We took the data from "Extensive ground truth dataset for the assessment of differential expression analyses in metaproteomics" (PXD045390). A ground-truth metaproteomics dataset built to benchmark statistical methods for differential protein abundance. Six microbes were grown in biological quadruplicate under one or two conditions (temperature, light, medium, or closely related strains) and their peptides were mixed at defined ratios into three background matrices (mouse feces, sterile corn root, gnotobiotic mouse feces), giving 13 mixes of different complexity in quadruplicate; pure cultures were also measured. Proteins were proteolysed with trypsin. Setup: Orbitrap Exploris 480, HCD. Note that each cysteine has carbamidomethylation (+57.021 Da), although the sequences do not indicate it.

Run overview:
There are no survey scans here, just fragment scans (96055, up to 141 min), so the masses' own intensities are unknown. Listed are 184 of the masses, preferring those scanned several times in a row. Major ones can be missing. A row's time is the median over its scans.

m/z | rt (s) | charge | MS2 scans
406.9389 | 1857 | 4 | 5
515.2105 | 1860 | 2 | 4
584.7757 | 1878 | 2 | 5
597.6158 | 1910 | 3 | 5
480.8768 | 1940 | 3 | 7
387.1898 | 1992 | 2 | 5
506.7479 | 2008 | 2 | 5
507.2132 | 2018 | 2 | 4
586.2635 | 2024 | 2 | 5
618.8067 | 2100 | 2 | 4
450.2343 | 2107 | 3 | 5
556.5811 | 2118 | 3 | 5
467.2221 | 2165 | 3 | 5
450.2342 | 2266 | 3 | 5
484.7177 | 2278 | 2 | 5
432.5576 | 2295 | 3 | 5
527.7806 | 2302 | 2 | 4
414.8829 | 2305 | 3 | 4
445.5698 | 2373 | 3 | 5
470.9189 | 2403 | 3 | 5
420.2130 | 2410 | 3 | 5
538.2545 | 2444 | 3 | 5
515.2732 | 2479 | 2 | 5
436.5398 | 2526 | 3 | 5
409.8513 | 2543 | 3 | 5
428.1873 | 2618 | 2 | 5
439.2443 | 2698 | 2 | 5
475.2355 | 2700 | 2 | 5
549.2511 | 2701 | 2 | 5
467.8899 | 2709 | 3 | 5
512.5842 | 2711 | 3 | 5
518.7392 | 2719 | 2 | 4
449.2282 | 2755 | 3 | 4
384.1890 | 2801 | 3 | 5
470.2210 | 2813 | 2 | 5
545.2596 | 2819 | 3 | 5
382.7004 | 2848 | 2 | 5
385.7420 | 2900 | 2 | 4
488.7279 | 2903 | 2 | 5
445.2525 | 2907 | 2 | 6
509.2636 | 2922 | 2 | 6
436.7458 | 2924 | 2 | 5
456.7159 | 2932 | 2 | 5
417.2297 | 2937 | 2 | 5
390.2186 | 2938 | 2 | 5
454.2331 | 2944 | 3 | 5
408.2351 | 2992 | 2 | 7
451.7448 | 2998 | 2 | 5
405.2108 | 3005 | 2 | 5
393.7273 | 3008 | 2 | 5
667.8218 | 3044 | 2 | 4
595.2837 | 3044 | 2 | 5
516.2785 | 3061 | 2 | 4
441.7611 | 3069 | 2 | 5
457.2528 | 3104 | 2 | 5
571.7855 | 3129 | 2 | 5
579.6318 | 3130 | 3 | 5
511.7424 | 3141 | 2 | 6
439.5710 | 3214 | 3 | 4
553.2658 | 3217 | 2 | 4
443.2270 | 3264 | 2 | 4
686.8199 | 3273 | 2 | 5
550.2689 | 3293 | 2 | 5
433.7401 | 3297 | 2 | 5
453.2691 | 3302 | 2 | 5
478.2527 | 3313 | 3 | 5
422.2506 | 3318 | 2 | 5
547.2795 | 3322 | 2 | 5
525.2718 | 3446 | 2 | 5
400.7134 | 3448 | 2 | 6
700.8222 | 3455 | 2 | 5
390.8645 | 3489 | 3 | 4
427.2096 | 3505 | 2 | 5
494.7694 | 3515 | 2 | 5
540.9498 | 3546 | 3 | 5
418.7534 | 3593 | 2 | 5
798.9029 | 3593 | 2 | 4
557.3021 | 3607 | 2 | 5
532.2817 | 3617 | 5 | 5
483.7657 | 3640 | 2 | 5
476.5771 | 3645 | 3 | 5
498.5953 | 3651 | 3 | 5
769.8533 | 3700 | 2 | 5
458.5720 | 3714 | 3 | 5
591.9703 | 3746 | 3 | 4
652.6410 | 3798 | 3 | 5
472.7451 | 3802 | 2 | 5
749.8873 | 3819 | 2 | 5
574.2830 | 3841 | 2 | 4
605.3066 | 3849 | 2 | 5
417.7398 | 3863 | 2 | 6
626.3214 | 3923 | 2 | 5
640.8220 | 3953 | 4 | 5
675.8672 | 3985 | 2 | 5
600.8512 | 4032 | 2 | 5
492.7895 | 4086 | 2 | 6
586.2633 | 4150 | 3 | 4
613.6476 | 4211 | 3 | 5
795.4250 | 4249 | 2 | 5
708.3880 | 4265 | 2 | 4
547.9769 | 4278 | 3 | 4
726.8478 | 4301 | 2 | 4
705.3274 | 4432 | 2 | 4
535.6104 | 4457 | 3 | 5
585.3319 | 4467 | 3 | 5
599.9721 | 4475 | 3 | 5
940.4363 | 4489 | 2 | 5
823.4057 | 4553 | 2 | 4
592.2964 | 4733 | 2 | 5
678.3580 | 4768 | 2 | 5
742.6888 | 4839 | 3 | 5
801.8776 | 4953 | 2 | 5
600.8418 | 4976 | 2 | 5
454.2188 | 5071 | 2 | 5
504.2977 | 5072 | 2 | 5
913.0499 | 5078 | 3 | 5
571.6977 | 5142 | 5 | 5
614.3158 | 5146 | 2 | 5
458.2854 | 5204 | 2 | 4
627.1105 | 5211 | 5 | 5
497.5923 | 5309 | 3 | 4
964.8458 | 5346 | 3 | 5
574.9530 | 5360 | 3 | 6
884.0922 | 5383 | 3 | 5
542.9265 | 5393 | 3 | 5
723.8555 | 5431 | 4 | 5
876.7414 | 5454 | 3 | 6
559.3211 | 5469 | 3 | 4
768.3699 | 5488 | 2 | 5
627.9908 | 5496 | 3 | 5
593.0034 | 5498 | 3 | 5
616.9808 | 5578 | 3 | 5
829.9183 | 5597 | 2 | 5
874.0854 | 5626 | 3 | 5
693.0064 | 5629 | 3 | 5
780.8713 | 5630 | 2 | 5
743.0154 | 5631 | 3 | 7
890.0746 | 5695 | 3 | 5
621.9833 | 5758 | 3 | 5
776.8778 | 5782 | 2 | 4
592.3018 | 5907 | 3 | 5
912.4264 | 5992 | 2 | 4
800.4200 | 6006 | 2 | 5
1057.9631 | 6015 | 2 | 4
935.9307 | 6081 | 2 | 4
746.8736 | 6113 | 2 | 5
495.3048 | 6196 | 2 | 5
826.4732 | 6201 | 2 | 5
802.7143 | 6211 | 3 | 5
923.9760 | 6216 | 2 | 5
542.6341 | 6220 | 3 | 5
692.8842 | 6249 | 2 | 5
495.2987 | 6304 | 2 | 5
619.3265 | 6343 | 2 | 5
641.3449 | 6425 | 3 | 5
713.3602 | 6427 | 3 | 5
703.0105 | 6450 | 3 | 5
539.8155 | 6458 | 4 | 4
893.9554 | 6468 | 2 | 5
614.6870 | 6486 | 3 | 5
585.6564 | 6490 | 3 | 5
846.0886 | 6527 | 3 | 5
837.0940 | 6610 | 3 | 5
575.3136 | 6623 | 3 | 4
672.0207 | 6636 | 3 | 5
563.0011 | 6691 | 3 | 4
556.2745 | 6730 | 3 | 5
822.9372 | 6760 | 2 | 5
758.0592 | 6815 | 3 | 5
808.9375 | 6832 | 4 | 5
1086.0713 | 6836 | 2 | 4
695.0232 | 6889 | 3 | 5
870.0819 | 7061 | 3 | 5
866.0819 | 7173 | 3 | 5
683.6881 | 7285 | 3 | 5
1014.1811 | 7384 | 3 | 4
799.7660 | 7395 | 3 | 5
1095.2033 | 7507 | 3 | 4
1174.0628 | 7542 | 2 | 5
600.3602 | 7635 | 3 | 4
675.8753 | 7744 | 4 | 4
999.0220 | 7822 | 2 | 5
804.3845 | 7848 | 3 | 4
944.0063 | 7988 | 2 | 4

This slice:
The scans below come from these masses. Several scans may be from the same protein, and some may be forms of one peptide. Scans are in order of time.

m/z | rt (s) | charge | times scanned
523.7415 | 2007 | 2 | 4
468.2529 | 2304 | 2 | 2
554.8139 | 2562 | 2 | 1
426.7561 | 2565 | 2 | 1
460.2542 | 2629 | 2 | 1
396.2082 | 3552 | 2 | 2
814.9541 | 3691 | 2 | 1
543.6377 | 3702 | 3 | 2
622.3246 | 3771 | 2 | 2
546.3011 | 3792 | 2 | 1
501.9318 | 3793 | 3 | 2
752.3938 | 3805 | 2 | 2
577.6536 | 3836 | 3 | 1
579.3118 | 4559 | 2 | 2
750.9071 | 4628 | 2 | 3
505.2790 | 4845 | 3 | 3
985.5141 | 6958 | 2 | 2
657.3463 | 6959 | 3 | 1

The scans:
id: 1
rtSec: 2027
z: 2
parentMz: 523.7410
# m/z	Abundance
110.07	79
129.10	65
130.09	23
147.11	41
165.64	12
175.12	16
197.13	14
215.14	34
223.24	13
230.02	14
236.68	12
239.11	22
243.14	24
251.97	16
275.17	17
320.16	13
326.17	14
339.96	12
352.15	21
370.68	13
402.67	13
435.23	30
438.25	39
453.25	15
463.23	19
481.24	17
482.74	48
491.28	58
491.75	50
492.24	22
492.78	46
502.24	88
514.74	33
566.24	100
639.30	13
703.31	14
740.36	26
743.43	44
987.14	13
Ions assigned: y1 +R (175.12); y4 +PM(+15.99)M(+15.99) (566.24); y5 +H (703.31); y5++ (352.15); y6++ +T (402.67); b2 +EL (243.14); b4 +TH (481.24); y4-CH4SO (502.24); y5-CH4SO (639.30); y5-CH4SO++ (320.16); y6-CH4SO++ (370.68); b3-H2O (326.17); b4-H2O (463.23); a2 (215.14); parent-H2O++ (514.74); imm. H (110.07)
Likeliest peptide: ELTHPM(+15.99)M(+15.99)R - 0.95

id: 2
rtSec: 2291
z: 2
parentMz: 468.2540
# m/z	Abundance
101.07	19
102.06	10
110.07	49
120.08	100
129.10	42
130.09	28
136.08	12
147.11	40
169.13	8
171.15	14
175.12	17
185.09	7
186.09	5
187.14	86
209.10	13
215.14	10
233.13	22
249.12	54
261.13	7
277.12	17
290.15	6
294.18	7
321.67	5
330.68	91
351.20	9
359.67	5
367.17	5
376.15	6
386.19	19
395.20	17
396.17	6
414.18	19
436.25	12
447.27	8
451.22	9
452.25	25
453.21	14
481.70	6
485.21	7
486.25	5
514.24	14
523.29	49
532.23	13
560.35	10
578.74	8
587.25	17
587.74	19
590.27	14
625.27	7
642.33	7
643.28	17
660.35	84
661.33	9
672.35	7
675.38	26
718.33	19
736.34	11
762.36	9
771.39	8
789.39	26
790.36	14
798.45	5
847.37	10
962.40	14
Ions assigned: y1 +K (147.11); y4 +SGR (447.27); y5 +L (560.35); y6 +D (675.38); b2 +M(+15.99)L (261.13); b3 +D (376.15); b7 (789.39); b7++ (395.20); y1-H2O (129.10); y1-NH3 (130.09); b7-H2O (771.39); b7-H2O++ (386.19); a2 (233.13); parent-CH4SO++ (436.25)
Likeliest peptide: M(+15.99)LDLSGRK - 0.95
Another precursor seems to contribute: FEHATGFK/2 at m/z 468.73, with b2 (277.12); y2 (294.18); y3 (351.20); b3 (414.18); y4 (452.25); b4 (485.21); y5 (523.29); b6 (643.28); y6 (660.35); b7 (790.36)

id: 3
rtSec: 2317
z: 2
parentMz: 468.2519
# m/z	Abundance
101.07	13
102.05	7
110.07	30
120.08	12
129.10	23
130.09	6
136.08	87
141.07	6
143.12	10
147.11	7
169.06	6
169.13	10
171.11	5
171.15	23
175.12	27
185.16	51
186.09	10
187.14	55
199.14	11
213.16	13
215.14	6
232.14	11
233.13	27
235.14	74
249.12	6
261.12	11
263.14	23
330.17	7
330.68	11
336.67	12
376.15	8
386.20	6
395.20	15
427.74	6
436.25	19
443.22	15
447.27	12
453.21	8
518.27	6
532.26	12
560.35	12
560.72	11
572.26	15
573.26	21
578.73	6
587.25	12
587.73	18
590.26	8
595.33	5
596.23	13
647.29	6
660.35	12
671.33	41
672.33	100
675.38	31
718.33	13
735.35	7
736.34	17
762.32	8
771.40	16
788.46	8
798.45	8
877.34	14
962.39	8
Same precursor as scan 2 and at about the same time. The peaks in common include scan 2's b2, b3, b7++, y1, y4, y5 and y6.
Ions assigned: y1 +K (147.11); y4 +SGR (447.27); y5 +L (560.35); y6 +D (675.38); y7 +L (788.46); b2 +M(+15.99)L (261.12); b3 +D (376.15); b7++ (395.20); y1-H2O (129.10); y1-NH3 (130.09); a2 (233.13); parent-CH4SO++ (436.25)
Likeliest peptide: M(+15.99)LDLSGRK - 0.90
Another precursor seems to contribute: TLQTDEGAHYDR/3 at m/z 469.21, with y1 (175.12); b2 (215.14); y3 (453.21); y4 (590.26); y6 (718.33); y8 (962.39)

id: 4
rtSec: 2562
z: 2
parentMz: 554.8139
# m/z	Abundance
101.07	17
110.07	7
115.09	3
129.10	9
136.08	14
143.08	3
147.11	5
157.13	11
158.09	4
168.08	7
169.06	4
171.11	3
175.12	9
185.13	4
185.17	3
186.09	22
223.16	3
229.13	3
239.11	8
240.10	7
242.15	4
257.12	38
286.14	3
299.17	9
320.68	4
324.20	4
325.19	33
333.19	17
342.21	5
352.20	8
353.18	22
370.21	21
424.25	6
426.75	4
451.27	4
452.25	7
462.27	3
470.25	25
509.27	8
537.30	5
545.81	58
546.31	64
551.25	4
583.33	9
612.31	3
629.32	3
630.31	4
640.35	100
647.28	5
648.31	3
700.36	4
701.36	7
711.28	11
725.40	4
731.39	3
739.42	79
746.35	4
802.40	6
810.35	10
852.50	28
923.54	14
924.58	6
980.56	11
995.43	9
Ions assigned: y1 +R (175.12); y3 +GT (333.19); y4 +H (470.25); y5 +L (583.33); y6 +G (640.35); y6++ (320.68); y7 +V (739.42); y8 +I (852.50); y8++ (426.75); y9 +A (923.54); y9++ (462.27); y10 +G (980.56); b2 +QG (186.09); b3 +A (257.12); b4 +I (370.21); b2-H2O (168.08); b2-NH3 (169.06); b3-H2O (239.11); b3-NH3 (240.10); b4-H2O (352.20); b4-NH3 (353.18); b5-H2O (451.27); b5-NH3 (452.25); b6-NH3 (509.27); a1 (101.07); a2 (158.09); a3 (229.13); a4 (342.21); parent-H2O++ (545.81); parent-NH3++ (546.31); int(AI-CO) (157.13); int(AI) (185.13); int(GAI) (242.15); imm. H (110.07)
Likeliest peptide: QGAIVGLHGTR - 0.99
Another precursor seems to contribute: IGQVCADAM(+15.99)K/2 at m/z 554.76, with y1 (147.11); b2 (171.11); b3 (299.17); y5 (551.25); y6 (711.28); y7 (810.35); y9 (995.43)

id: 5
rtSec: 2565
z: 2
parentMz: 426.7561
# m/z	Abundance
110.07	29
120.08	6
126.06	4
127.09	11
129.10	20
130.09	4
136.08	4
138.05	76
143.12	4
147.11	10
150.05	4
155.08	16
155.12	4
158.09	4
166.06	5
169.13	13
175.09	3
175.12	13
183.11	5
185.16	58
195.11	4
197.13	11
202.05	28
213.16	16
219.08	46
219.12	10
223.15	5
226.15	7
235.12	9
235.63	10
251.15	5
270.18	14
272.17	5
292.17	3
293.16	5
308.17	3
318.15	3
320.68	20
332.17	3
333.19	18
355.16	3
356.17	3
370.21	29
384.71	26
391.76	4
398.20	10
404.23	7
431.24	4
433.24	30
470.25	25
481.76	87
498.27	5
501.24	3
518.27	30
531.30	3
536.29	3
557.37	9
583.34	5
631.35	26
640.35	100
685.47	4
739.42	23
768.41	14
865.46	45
Compared with scan 4, this peptide measures about 256.12 Da lighter. Recurring here: scan 4's y1, y3, y4, y6, y6++ and y7.
Ions assigned: y1 +R (175.12); y3 +GT (333.19); y4 +H (470.25); y4++ (235.63); y5++ +L (292.17); y6 +G (640.35); y6++ (320.68); y7 +V (739.42); y7++ (370.21); b2 +IV (213.16); b3 +G (270.18); y1-NH3 (158.09); a2 (185.16); int(GLH) (308.17); imm. H (110.07)
Likeliest peptide: IVGLHGTR - 0.99

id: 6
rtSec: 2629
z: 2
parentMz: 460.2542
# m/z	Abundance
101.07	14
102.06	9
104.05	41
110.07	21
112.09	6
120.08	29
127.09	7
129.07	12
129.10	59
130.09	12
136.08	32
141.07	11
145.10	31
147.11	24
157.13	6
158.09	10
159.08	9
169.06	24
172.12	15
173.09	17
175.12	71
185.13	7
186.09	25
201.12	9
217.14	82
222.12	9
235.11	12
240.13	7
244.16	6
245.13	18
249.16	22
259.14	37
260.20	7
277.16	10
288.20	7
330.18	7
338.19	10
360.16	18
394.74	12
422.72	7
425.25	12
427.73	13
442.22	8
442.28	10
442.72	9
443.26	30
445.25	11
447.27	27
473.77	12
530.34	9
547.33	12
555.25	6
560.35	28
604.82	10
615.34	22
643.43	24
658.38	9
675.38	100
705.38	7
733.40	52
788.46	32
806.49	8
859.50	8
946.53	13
Against scan 3, this peptide measures about 16.00 Da lighter. The peaks in common include scan 3's y1, y4, y5, y6 and y7. Moved by the same mass: that scan's b2 to 245.13, b3 to 360.16.
Ions assigned: y1 +K (147.11); y4 +SGR (447.27); y5 +L (560.35); y6 +D (675.38); y6++ (338.19); y7 +L (788.46); y7++ (394.74); b2 +ML (245.13); b3 +D (360.16); y1-H2O (129.10); y1-NH3 (130.09); a2 (217.14); imm. M (104.05); imm. R-NH3 (112.09)
Likeliest peptide: MLDLSGRK - 0.99

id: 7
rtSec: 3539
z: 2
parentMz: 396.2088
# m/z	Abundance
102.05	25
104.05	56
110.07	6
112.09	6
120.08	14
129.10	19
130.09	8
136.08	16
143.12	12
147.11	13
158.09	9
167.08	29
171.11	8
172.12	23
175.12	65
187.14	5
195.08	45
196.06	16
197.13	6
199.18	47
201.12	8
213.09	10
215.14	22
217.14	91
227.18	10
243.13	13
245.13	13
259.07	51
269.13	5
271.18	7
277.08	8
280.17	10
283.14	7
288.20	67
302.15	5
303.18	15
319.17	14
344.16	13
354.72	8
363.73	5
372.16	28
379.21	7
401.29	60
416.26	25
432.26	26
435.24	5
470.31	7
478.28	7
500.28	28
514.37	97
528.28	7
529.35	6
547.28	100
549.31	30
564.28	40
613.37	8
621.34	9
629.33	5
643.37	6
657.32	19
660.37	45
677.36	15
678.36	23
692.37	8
Compared with scan 6, the neutral mass is about 128.09 Da lighter. The peaks in common include that scan's b2. Moved by the same mass: scan 6's y4 to 319.17 (y3 here), y5 to 432.26 (y4 here), y6 to 547.28 (y5 here), y7 to 660.37 (y6 here).
Ions assigned: y1 +R (175.12); y3 +SG (319.17); y4 +L (432.26); y5 +D (547.28); y6 +L (660.37); b2 +ML (245.13); y1-NH3 (158.09); y3-NH3 (302.15); a2 (217.14); imm. M (104.05); imm. R-NH3 (112.09)
Likeliest peptide: MLDLSGR - 0.95

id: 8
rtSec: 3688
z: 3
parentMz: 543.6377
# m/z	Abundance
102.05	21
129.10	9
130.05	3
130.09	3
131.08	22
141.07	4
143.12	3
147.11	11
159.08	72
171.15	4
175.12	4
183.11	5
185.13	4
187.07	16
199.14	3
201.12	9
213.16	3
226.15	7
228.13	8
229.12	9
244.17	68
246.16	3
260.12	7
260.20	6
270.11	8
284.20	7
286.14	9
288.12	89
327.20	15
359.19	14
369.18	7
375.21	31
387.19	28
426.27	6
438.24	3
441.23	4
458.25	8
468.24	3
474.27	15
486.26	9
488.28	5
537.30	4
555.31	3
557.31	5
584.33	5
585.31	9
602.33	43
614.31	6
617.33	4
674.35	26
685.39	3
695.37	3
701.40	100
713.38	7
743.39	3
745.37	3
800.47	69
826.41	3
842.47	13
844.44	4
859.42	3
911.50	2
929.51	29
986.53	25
Ions assigned: y1 +R (175.12); y2 +A (246.16); y4 +EI (488.28); y5 +E (617.33); y6 +G (674.35); b10 (842.47); b2-NH3 (183.11); imm. E (102.05)
Likeliest peptide: KALVTGASGGIGEEIAR - 0.90
Another precursor seems to contribute: TGEVVQVMPK/2 at m/z 544.29, with y1 (147.11); b2 (159.08); y2 (244.17); b3 (288.12); y3 (375.21); b4 (387.19); y4 (474.27); b5 (486.26); y5 (602.33); y6 (701.40); b7 (713.38); y7 (800.47); y8 (929.51); y9 (986.53)

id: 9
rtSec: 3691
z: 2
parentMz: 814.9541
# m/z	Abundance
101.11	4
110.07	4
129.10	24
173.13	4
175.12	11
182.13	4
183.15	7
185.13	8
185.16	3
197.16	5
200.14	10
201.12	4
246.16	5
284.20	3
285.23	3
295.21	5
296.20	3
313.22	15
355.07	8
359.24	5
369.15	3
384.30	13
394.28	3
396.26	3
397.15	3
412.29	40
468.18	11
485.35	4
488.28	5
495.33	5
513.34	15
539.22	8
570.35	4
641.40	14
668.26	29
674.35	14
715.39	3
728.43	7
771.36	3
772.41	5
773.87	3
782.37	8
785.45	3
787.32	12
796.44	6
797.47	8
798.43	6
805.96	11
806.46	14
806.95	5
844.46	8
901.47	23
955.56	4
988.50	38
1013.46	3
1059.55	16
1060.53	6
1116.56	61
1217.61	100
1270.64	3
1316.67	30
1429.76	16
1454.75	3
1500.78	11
Same neutral mass as scan 8, at another charge and at about the same time. Shared peaks include scan 8's y1, y2, y4 and y6.
Ions assigned: y1 +R (175.12); y2 +A (246.16); y3 +I (359.24); y4 +E (488.28); y6 +GE (674.35); y8 +GI (844.46); y9 +G (901.47); y10 +S (988.50); y11 +A (1059.55); y12 +G (1116.56); y13 +T (1217.61); y14 +V (1316.67); y15 +L (1429.76); y15++ (715.39); y16 +A (1500.78); b2 +KA (200.14); b3 +L (313.22); b4 +V (412.29); b5 +T (513.34); b6 +G (570.35); b7 +A (641.40); b8 +S (728.43); b9 +G (785.45); b11 +GI (955.56); b2-H2O (182.13); b3-H2O (295.21); b3-NH3 (296.20); b4-H2O (394.28); b5-H2O (495.33); a1 (101.11); a3 (285.23); a4 (384.30); a5 (485.35); parent-H2O++ (805.96); int(VT-CO) (173.13); int(AL) (185.13); int(VT) (201.12); int(ALV) (284.20); parent-H2O++ isotope (806.46)
Likeliest peptide: KALVTGASGGIGEEIAR - 0.99

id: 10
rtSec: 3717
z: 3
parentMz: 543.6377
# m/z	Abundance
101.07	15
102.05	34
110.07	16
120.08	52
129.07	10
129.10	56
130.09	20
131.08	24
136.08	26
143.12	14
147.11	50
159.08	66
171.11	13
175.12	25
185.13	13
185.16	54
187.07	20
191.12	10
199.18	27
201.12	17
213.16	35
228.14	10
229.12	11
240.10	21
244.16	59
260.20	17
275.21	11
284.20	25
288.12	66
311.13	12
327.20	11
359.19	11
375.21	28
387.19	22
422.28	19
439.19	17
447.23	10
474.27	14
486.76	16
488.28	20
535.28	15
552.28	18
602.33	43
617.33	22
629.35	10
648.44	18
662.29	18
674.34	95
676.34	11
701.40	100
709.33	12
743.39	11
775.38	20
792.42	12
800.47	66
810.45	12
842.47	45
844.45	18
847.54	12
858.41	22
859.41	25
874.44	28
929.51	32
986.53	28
Same precursor as scan 8 and at about the same time. The peaks in common include scan 8's b10, y1, y4, y5 and y6.
Ions assigned: y1 +R (175.12); y4 +EIA (488.28); y5 +E (617.33); y6 +G (674.34); y8 +GI (844.45); b10 (842.47); imm. E (102.05)
Likeliest peptide: KALVTGASGGIGEEIAR - 0.90
Another precursor seems to contribute: TGEVVQVMPK/2 at m/z 544.29, with y1 (147.11); b2 (159.08); y2 (244.16); b3 (288.12); y3 (375.21); b4 (387.19); y4 (474.27); y5 (602.33); y6 (701.40); y7 (800.47); y8 (929.51); y9 (986.53)

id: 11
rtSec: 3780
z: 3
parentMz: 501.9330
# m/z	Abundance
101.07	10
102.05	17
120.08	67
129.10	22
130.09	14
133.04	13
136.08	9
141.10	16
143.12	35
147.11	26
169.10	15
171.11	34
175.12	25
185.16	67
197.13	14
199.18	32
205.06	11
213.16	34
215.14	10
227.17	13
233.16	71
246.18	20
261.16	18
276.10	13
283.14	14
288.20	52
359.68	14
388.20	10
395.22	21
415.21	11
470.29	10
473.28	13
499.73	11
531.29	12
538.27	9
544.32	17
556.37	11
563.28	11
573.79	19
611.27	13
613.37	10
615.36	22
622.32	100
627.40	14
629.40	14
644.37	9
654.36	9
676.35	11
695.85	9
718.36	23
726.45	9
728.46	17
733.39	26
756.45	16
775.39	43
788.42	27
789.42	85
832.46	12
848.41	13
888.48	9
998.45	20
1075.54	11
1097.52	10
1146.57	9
Ions assigned: y1 +K (147.11); y2 +V (246.18); y7 (848.41); y9 +NL (1075.54); y9++ (538.27); y10 +A (1146.57); y10++ (573.79); y11++ +P (622.32); y11+++ (415.21); y12++ +F (695.85); b2 +IF (261.16); y1-H2O (129.10); y1-NH3 (130.09); a2 (233.16); int(PAN) (283.14); imm. E (102.05); imm. F (120.08)
Likeliest peptide: IFPANLSDRDEVK - 0.99

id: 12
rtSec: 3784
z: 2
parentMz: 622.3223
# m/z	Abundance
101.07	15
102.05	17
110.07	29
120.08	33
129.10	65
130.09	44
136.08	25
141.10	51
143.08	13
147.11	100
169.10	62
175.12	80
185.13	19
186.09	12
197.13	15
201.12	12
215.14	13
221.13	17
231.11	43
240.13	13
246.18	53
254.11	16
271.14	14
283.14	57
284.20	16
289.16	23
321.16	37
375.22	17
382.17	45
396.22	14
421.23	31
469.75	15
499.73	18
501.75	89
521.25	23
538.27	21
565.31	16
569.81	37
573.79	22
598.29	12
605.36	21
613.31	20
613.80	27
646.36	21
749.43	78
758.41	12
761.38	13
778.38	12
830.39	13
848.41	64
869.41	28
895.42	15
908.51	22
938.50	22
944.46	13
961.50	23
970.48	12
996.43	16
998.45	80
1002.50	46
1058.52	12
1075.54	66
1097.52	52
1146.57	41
Against scan 11, the neutral mass is about 260.15 Da lighter. Recurring here: scan 11's y1, y2, y7, y9, y9++, y10 and y10++.
Ions assigned: y1 +K (147.11); y2 +V (246.18); y3 +E (375.22); y5 +RD (646.36); y6 +D (761.38); y7 +S (848.41); y8 +L (961.50); y9 +N (1075.54); y9++ (538.27); y10 +A (1146.57); y10++ (573.79); b2 +PA (169.10); b3 +N (283.14); b4 +L (396.22); b6 +SD (598.29); b8 +RD (869.41); b9 +E (998.45); b9++ (499.73); b10 +V (1097.52); y1-H2O (129.10); y1-NH3 (130.09); y7-H2O (830.39); y8-NH3 (944.46); y9-NH3 (1058.52); a2 (141.10); parent-H2O++ (613.31); parent-NH3++ (613.80); int(AN) (186.09); int(LS) (201.12); imm. E (102.05)
Likeliest peptide: PANLSDRDEVK - 0.90

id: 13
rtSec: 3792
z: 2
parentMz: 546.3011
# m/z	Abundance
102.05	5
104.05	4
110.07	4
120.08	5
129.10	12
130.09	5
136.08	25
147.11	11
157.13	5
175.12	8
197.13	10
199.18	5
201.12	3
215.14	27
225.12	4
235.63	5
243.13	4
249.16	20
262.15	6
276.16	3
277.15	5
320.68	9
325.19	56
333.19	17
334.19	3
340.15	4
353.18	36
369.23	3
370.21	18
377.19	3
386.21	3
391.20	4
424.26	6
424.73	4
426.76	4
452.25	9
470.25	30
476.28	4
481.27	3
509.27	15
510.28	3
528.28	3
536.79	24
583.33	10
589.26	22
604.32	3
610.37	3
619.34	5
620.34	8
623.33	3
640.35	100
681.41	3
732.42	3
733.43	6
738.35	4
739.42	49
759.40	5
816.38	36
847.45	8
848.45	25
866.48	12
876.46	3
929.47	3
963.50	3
Against scan 4, the neutral mass is about 17.03 Da lighter. The peaks in common include that scan's y1, y3, y4, y5, y6, y6++, y7 and y8++. Shifted by that mass: scan 4's b4 to 353.18.
Ions assigned: y1 +R (175.12); y3 +GT (333.19); y4 +H (470.25); y5 +L (583.33); y6 +G (640.35); y6++ (320.68); y7 +V (739.42); y7++ (370.21); y8++ +I (426.76); b4 (353.18); b5 +V (452.25); b6 +G (509.27); y6-NH3 (623.33); a4 (325.19); a5 (424.26); a6 (481.27); imm. H (110.07)
Likeliest peptide: (-17.03)-QGAIVGLHGTR - 0.99
Another precursor seems to contribute: YLGGIPDDSR/2 at m/z 546.77, with y2 (262.15); b2 (277.15); b4 (391.20); y5 (589.26); y8 (816.38); y9 (929.47)

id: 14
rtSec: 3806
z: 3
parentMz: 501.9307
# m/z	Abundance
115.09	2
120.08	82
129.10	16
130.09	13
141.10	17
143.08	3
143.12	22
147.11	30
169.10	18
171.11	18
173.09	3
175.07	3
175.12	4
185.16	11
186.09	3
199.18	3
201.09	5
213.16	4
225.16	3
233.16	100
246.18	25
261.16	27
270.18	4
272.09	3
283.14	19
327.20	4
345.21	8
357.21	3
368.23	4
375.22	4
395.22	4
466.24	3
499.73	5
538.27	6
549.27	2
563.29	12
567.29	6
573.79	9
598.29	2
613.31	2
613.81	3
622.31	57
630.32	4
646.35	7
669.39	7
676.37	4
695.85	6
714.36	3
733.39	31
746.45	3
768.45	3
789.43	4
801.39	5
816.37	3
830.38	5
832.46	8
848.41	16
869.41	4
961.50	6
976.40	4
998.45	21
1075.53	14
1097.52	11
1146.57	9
Same precursor as scan 11 and at about the same time. The peaks in common include that scan's y2, y7, y9, y9++, y10, y10++, y11++ and y12++.
Ions assigned: y1 +K (147.11); y2 +V (246.18); y3 +E (375.22); y5 +RD (646.35); y7 +SD (848.41); y8 +L (961.50); y9 +N (1075.53); y9++ (538.27); y10 +A (1146.57); y10++ (573.79); y11++ +P (622.31); y12++ +F (695.85); b2 +IF (261.16); y1-H2O (129.10); y1-NH3 (130.09); y3-H2O (357.21); y11-H2O++ (613.31); y11-NH3++ (613.81); a2 (233.16); int(PA-CO) (141.10); int(PA) (169.10); int(AN) (186.09); int(PAN) (283.14); imm. F (120.08)
Likeliest peptide: IFPANLSDRDEVK - 0.99
Another precursor seems to contribute: GLVGIAM(+15.99)PTK/2 at m/z 501.79, with b2 (171.11); b3 (270.18); b4 (327.20); y3 (345.21); y5 (563.29); y6 (676.37); y7 (733.39); y8 (832.46)

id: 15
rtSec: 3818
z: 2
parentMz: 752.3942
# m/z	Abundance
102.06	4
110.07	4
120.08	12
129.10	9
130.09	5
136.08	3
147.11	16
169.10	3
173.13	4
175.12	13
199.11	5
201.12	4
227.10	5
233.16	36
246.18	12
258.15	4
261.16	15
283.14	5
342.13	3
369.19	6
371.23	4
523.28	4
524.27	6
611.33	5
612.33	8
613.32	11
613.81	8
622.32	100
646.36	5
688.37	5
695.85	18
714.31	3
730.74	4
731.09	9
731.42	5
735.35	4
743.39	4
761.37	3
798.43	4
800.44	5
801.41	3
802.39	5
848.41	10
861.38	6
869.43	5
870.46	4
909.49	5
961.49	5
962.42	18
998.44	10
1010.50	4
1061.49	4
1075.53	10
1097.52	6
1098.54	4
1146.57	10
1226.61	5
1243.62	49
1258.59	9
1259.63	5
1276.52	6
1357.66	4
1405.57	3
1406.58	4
Same neutral mass as scan 11, at another charge. Shared peaks include that scan's b2, y1, y2, y7, y9, y10, y11++ and y12++.
Ions assigned: y1 +K (147.11); y2 +V (246.18); y6 (761.37); y7 +S (848.41); y8 +L (961.49); y9 +N (1075.53); y10 +A (1146.57); y11 +P (1243.62); y11++ (622.32); y12++ +F (695.85); b2 +IF (261.16); b11 (1258.59); b12 +V (1357.66); y1-H2O (129.10); y1-NH3 (130.09); a2 (233.16); parent-H2O++ (743.39); int(PA) (169.10); int(LS-CO) (173.13); int(LS) (201.12); int(PAN) (283.14); imm. E (102.06); imm. F (120.08)
Likeliest peptide: IFPANLSDRDEVK - 0.99

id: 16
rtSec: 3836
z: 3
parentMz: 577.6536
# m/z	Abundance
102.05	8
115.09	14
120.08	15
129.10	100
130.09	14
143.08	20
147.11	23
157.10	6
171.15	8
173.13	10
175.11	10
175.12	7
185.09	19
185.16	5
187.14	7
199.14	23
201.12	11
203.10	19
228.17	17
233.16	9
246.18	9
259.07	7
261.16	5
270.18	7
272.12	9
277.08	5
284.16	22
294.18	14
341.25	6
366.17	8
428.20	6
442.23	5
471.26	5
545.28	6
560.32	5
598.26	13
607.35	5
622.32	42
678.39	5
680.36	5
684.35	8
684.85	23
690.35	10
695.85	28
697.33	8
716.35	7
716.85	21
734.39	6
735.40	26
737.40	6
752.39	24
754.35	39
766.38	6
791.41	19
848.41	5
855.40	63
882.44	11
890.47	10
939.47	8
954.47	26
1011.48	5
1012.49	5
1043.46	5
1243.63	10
Against scan 11, the neutral mass is about 227.16 Da heavier. Recurring here: that scan's y1, y2, y7, y11++ and y12++.
Ions assigned: y1 +K (147.11); y2 +V (246.18); y7 (848.41); y11 (1243.63); y11++ (622.32); y12++ +F (695.85); y13++ +I (752.39); b2 +VK (228.17); b3 +I (341.25); y1-H2O (129.10); y1-NH3 (130.09); imm. E (102.05); imm. F (120.08)
Likeliest peptide: VKIFPANLSDRDEVK - 0.90
Another precursor seems to contribute: AAEM(+15.99)GAEAIFK/2 at m/z 577.28, with b2 (143.08); b3 (272.12); y2 (294.18); y5 (607.35); y7 (735.40); y8 (882.44); y9 (1011.48)

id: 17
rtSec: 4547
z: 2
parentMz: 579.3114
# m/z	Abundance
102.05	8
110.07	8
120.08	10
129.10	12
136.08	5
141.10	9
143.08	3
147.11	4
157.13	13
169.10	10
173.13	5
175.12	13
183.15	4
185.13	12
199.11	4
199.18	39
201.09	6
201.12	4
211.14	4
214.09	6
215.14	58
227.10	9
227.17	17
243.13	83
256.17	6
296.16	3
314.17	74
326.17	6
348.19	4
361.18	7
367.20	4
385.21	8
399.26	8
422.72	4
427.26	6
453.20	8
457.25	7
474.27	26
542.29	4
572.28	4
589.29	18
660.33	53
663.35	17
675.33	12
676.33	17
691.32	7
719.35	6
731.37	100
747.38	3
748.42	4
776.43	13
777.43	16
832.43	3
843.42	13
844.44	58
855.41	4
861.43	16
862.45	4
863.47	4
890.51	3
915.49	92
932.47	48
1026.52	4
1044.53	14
Ions assigned: y1 +R (175.12); y3 +GE (361.18); y4 +L (474.27); y5 +D (589.29); y6 +A (660.33); y7 +A (731.37); y8 +L (844.44); y9 +A (915.49); y10 +E (1044.53); b2 +LE (243.13); b3 +A (314.17); b4 +L (427.26); y10-H2O (1026.52); b3-H2O (296.16); a2 (215.14); a4 (399.26); int(AA) (143.08); int(AL-CO) (157.13); int(AL) (185.13); int(EA) (201.09); int(ALA) (256.17); int(EALA) (385.21); imm. E (102.05)
Likeliest peptide: LEALAADLGER - 0.99
Another precursor seems to contribute: LIAGLEDVSGGK/2 at m/z 579.82, with y1 (147.11); b2 (227.17); y4 (348.19); y7 (691.32); y9 (861.43); y10 (932.47)

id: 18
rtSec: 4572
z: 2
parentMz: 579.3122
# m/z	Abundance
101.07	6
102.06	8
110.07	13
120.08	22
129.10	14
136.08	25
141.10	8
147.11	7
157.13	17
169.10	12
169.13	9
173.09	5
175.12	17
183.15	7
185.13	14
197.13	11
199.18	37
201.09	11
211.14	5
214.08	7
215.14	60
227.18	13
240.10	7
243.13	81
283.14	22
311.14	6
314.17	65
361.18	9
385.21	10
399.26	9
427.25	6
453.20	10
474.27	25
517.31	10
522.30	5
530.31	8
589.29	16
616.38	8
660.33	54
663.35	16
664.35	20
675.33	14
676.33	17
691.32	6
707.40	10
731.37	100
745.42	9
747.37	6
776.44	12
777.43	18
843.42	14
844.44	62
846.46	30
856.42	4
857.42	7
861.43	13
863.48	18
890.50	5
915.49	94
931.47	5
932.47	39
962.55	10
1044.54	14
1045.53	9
Same precursor as scan 17 and at about the same time. Recurring here: scan 17's y1, y3, y4, y5, y6, y7, y9 and y10.
Ions assigned: y1 +R (175.12); y3 +GE (361.18); y4 +L (474.27); y5 +D (589.29); y6 +A (660.33); y7 +A (731.37); y9 +AL (915.49); y10 +E (1044.54); b2 +LE (243.13); b3 +A (314.17); a2 (215.14); int(AL-CO) (157.13); int(EA-CO) (173.09); int(AL) (185.13); int(EA) (201.09); int(EALA) (385.21); imm. E (102.06)
Likeliest peptide: LEALAADLGER - 0.99

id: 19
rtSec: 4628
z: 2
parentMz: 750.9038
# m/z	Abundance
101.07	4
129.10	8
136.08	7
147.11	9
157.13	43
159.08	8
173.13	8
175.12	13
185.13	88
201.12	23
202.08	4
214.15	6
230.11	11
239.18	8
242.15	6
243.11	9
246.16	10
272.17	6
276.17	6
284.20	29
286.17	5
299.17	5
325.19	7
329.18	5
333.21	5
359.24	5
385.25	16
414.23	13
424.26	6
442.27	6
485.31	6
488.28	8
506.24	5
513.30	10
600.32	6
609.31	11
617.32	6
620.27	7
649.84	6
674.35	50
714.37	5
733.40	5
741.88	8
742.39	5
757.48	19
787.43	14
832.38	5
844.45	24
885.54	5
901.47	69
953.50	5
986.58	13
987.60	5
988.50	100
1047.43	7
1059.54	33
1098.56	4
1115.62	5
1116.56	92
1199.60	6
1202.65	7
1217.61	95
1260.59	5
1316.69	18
Compared with scan 8, this peptide measures about 128.10 Da lighter. Recurring here: that scan's y1, y2, y4, y5 and y6. Moved by the same mass: scan 8's b10 to 714.37 (b9 here).
Ions assigned: y1 +R (175.12); y2 +A (246.16); y3 +I (359.24); y4 +E (488.28); y5 +E (617.32); y6 +G (674.35); y7 +I (787.43); y8 +G (844.45); y9 +G (901.47); y10 +S (988.50); y11 +A (1059.54); y12 +G (1116.56); y13 +T (1217.61); y13++ (609.31); y14 +V (1316.69); b2 +AL (185.13); b3 +V (284.20); b4 +T (385.25); b5 +G (442.27); b6 +A (513.30); b9 +SGG (714.37); y12-H2O (1098.56); y13-H2O (1199.60); y14-H2O++ (649.84); b5-H2O (424.26); a2 (157.13); a6 (485.31); parent-NH3++ (742.39); int(TG) (159.08); int(VT-CO) (173.13); int(VT) (201.12); int(SGG) (202.08); int(TGA) (230.11); int(VTGA) (329.18)
Likeliest peptide: ALVTGASGGIGEEIAR - 0.99
Another precursor seems to contribute: ALNSETQPITISVK/2 at m/z 750.92, with y1 (147.11); b3 (299.17); y3 (333.21); y7 (757.48); y8 (885.54); y9 (986.58); y10 (1115.62)

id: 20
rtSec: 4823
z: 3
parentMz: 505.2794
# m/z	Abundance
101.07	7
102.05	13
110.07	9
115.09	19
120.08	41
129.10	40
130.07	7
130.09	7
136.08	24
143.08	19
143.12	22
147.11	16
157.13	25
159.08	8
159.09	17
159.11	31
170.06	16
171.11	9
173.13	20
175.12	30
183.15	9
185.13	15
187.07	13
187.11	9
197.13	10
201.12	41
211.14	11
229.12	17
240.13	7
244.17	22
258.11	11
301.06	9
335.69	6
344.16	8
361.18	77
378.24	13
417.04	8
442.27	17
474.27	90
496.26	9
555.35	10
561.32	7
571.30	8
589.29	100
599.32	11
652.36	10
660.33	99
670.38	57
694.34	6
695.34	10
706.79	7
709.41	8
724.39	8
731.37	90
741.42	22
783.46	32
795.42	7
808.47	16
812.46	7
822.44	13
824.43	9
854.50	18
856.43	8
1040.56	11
Against scan 18, the neutral mass is about 356.21 Da heavier. Recurring here: that scan's y1, y3, y4, y5, y6 and y7. Moved by the same mass: scan 18's b3 to 670.38 (b6 here).
Ions assigned: y1 +R (175.12); y3 +GE (361.18); y4 +L (474.27); y5 +D (589.29); y6 +A (660.33); y7 +A (731.37); b2 +VE (229.12); b6 (670.38); b6++ (335.69); b7 +L (783.46); b8 +A (854.50); b10 +AD (1040.56); y3-NH3 (344.16); b6-H2O (652.36); a2 (201.12); int(AA-CO) (115.09); int(AA) (143.08); int(LG-CO) (143.12); int(AL-CO) (157.13); int(AD-CO) (159.08); int(LG) (171.11); int(AL) (185.13); int(AD) (187.07); int(AAD) (258.11); int(KLEA) (442.27); imm. E (102.05)
Likeliest peptide: VEKLEALAADLGER - 0.99

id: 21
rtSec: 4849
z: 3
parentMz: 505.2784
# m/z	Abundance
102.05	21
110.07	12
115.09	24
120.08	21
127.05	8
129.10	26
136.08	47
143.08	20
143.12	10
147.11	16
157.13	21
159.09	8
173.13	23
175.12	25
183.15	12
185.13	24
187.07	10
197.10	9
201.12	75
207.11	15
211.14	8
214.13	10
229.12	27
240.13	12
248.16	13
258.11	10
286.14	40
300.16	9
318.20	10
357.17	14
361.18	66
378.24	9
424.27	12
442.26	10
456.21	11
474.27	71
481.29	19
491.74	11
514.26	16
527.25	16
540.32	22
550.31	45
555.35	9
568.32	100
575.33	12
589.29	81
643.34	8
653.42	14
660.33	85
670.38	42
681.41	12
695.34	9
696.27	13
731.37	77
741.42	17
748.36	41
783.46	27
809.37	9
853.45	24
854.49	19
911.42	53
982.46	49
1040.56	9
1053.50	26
The same precursor as scan 20 and at about the same time. Shared peaks include that scan's b8, b10, y1, y3, y4, y5, y6 and y7.
Ions assigned: y1 +R (175.12); y3 +GE (361.18); y4 +L (474.27); y5 +D (589.29); y6 +A (660.33); y7 +A (731.37); b2 +VE (229.12); b6 (670.38); b7 +L (783.46); b8 +A (854.49); b10 +AD (1040.56); y10-NH3++ (514.26); b11-H2O++ (568.32); a2 (201.12); int(AA-CO) (115.09); int(AA) (143.08); int(AL-CO) (157.13); int(AL) (185.13); int(AD) (187.07); int(AAD) (258.11); int(DLG) (286.14); int(ADL) (300.16); int(ADLG) (357.17); int(KLEA) (442.26); imm. E (102.05)
Likeliest peptide: VEKLEALAADLGER - 0.99
Another precursor seems to contribute: GRPIGSIGDLAAYSFHETK/4 at m/z 505.51, with y1 (147.11); b2 (214.13); y2 (248.16); b4 (424.27); b5 (481.29); y6 (748.36); b9 (853.45); y7 (911.42); y8 (982.46); y9 (1053.50)

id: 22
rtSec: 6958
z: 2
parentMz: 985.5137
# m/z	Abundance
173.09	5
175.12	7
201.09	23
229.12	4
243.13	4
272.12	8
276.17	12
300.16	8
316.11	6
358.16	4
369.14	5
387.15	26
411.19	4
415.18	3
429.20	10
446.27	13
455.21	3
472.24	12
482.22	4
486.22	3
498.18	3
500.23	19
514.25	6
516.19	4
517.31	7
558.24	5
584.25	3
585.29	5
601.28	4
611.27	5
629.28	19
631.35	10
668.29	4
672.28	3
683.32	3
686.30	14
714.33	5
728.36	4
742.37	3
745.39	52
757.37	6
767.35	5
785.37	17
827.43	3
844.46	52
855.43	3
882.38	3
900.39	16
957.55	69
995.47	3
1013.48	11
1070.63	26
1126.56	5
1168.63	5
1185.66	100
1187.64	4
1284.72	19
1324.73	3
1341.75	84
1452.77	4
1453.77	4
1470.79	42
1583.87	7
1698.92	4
Ions assigned: y1 +R (175.12); y2 +T (276.17); y4 +GI (446.27); y5 +A (517.31); y6 +N (631.35); y7 +N (745.39); y8 +V (844.46); y9 +L (957.55); y10 +I (1070.63); y11 +D (1185.66); y12 +V (1284.72); y13 +G (1341.75); y14 +E (1470.79); y15 +L (1583.87); b2 +AE (201.09); b3 +A (272.12); b4 +D (387.15); b5 +L (500.23); b6 +E (629.28); b7 +G (686.30); b8 +V (785.37); b9 +D (900.39); b10 +I (1013.48); b11 +L (1126.56); y8-NH3 (827.43); y11-NH3 (1168.63); y14-H2O (1452.77); y14-NH3 (1453.77); b4-H2O (369.14); b5-H2O (482.22); b6-H2O (611.27); b7-H2O (668.29); b8-H2O (767.35); b9-H2O (882.38); b10-H2O (995.47); a2 (173.09); a5 (472.24); a6 (601.28); a8 (757.37); int(DL) (229.12); int(LE) (243.13); int(ADL) (300.16); int(EAD) (316.11); int(DLE) (358.16); int(DLEG) (415.18); int(EADL) (429.20)
Likeliest peptide: AEADLEGVDILVNNAGITR - 0.99

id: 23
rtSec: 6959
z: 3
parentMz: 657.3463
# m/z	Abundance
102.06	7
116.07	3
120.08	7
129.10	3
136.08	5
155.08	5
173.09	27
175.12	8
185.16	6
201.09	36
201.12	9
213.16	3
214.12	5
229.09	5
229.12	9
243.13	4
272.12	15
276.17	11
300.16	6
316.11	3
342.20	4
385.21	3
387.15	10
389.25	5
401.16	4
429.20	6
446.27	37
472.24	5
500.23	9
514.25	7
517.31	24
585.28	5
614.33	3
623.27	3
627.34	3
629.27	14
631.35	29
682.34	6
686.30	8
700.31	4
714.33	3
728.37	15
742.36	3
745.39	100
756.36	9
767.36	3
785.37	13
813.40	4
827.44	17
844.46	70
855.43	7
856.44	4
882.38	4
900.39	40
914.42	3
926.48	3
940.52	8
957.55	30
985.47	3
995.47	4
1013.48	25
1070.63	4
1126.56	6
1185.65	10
The same neutral mass as scan 22, in a different charge state and at about the same time. Recurring here: that scan's y4, y5, y6, y7, y8, y9, y10 and y11.
Ions assigned: y1 +R (175.12); y2 +T (276.17); y3 +I (389.25); y4 +G (446.27); y5 +A (517.31); y6 +N (631.35); y7 +N (745.39); y8 +V (844.46); y9 +L (957.55); y10 +I (1070.63); y11 +D (1185.65); b2 +AE (201.09); b3 +A (272.12); b4 +D (387.15); b5 +L (500.23); b6 +E (629.27); b7 +G (686.30); b8 +V (785.37); b9 +D (900.39); b10 +I (1013.48); b11 +L (1126.56); y6-NH3 (614.33); y7-NH3 (728.37); y8-NH3 (827.44); y9-NH3 (940.52); b9-H2O (882.38); b10-H2O (995.47); a2 (173.09); int(LV-CO) (185.16); int(DL-CO) (201.12); int(LV) (213.16); int(VN) (214.12); int(NN) (229.09); int(DL) (229.12); int(LE) (243.13); int(EAD) (316.11); int(DIL) (342.20); int(GVDI) (385.21); int(EADL) (429.20); imm. E (102.06)
Likeliest peptide: AEADLEGVDILVNNAGITR - 0.99

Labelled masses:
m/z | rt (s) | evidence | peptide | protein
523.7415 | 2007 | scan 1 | ELTHPM(+15.99)M(+15.99)R | fabG
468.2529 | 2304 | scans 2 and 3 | M(+15.99)LDLSGRK | fabG
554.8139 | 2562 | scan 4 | QGAIVGLHGTR | fabG
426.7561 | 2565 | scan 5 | IVGLHGTR | fabG
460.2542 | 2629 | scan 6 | MLDLSGRK | fabG
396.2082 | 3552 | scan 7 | MLDLSGR | fabG
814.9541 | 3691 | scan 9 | KALVTGASGGIGEEIAR | fabG
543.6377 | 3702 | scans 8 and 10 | KALVTGASGGIGEEIAR | fabG
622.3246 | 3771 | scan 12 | PANLSDRDEVK | fabG
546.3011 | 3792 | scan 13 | (-17.03)-QGAIVGLHGTR | fabG
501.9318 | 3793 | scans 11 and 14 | IFPANLSDRDEVK | fabG
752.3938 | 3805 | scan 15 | IFPANLSDRDEVK | fabG
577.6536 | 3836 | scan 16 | VKIFPANLSDRDEVK | fabG
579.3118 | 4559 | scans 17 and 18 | LEALAADLGER | fabG
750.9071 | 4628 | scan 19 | ALVTGASGGIGEEIAR | fabG
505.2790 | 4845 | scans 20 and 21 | VEKLEALAADLGER | fabG
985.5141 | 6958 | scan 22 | AEADLEGVDILVNNAGITR | fabG
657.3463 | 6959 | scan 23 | AEADLEGVDILVNNAGITR | fabG

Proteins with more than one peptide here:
- Scans 1, 2, 3, 4, 5, 6, 7, 8, 9, 10, 11, 12, 13, 14, 15, 16, 17, 18, 19, 20, 21, 22 and 23: 13 peptides of 3-oxoacyl-[acyl-carrier-protein] reductase (fabG, Q1MJ07, Rhizobium johnstonii). These scans cover residues 1-24, 29-68, 74-92 and 121-128 of its 245 residues.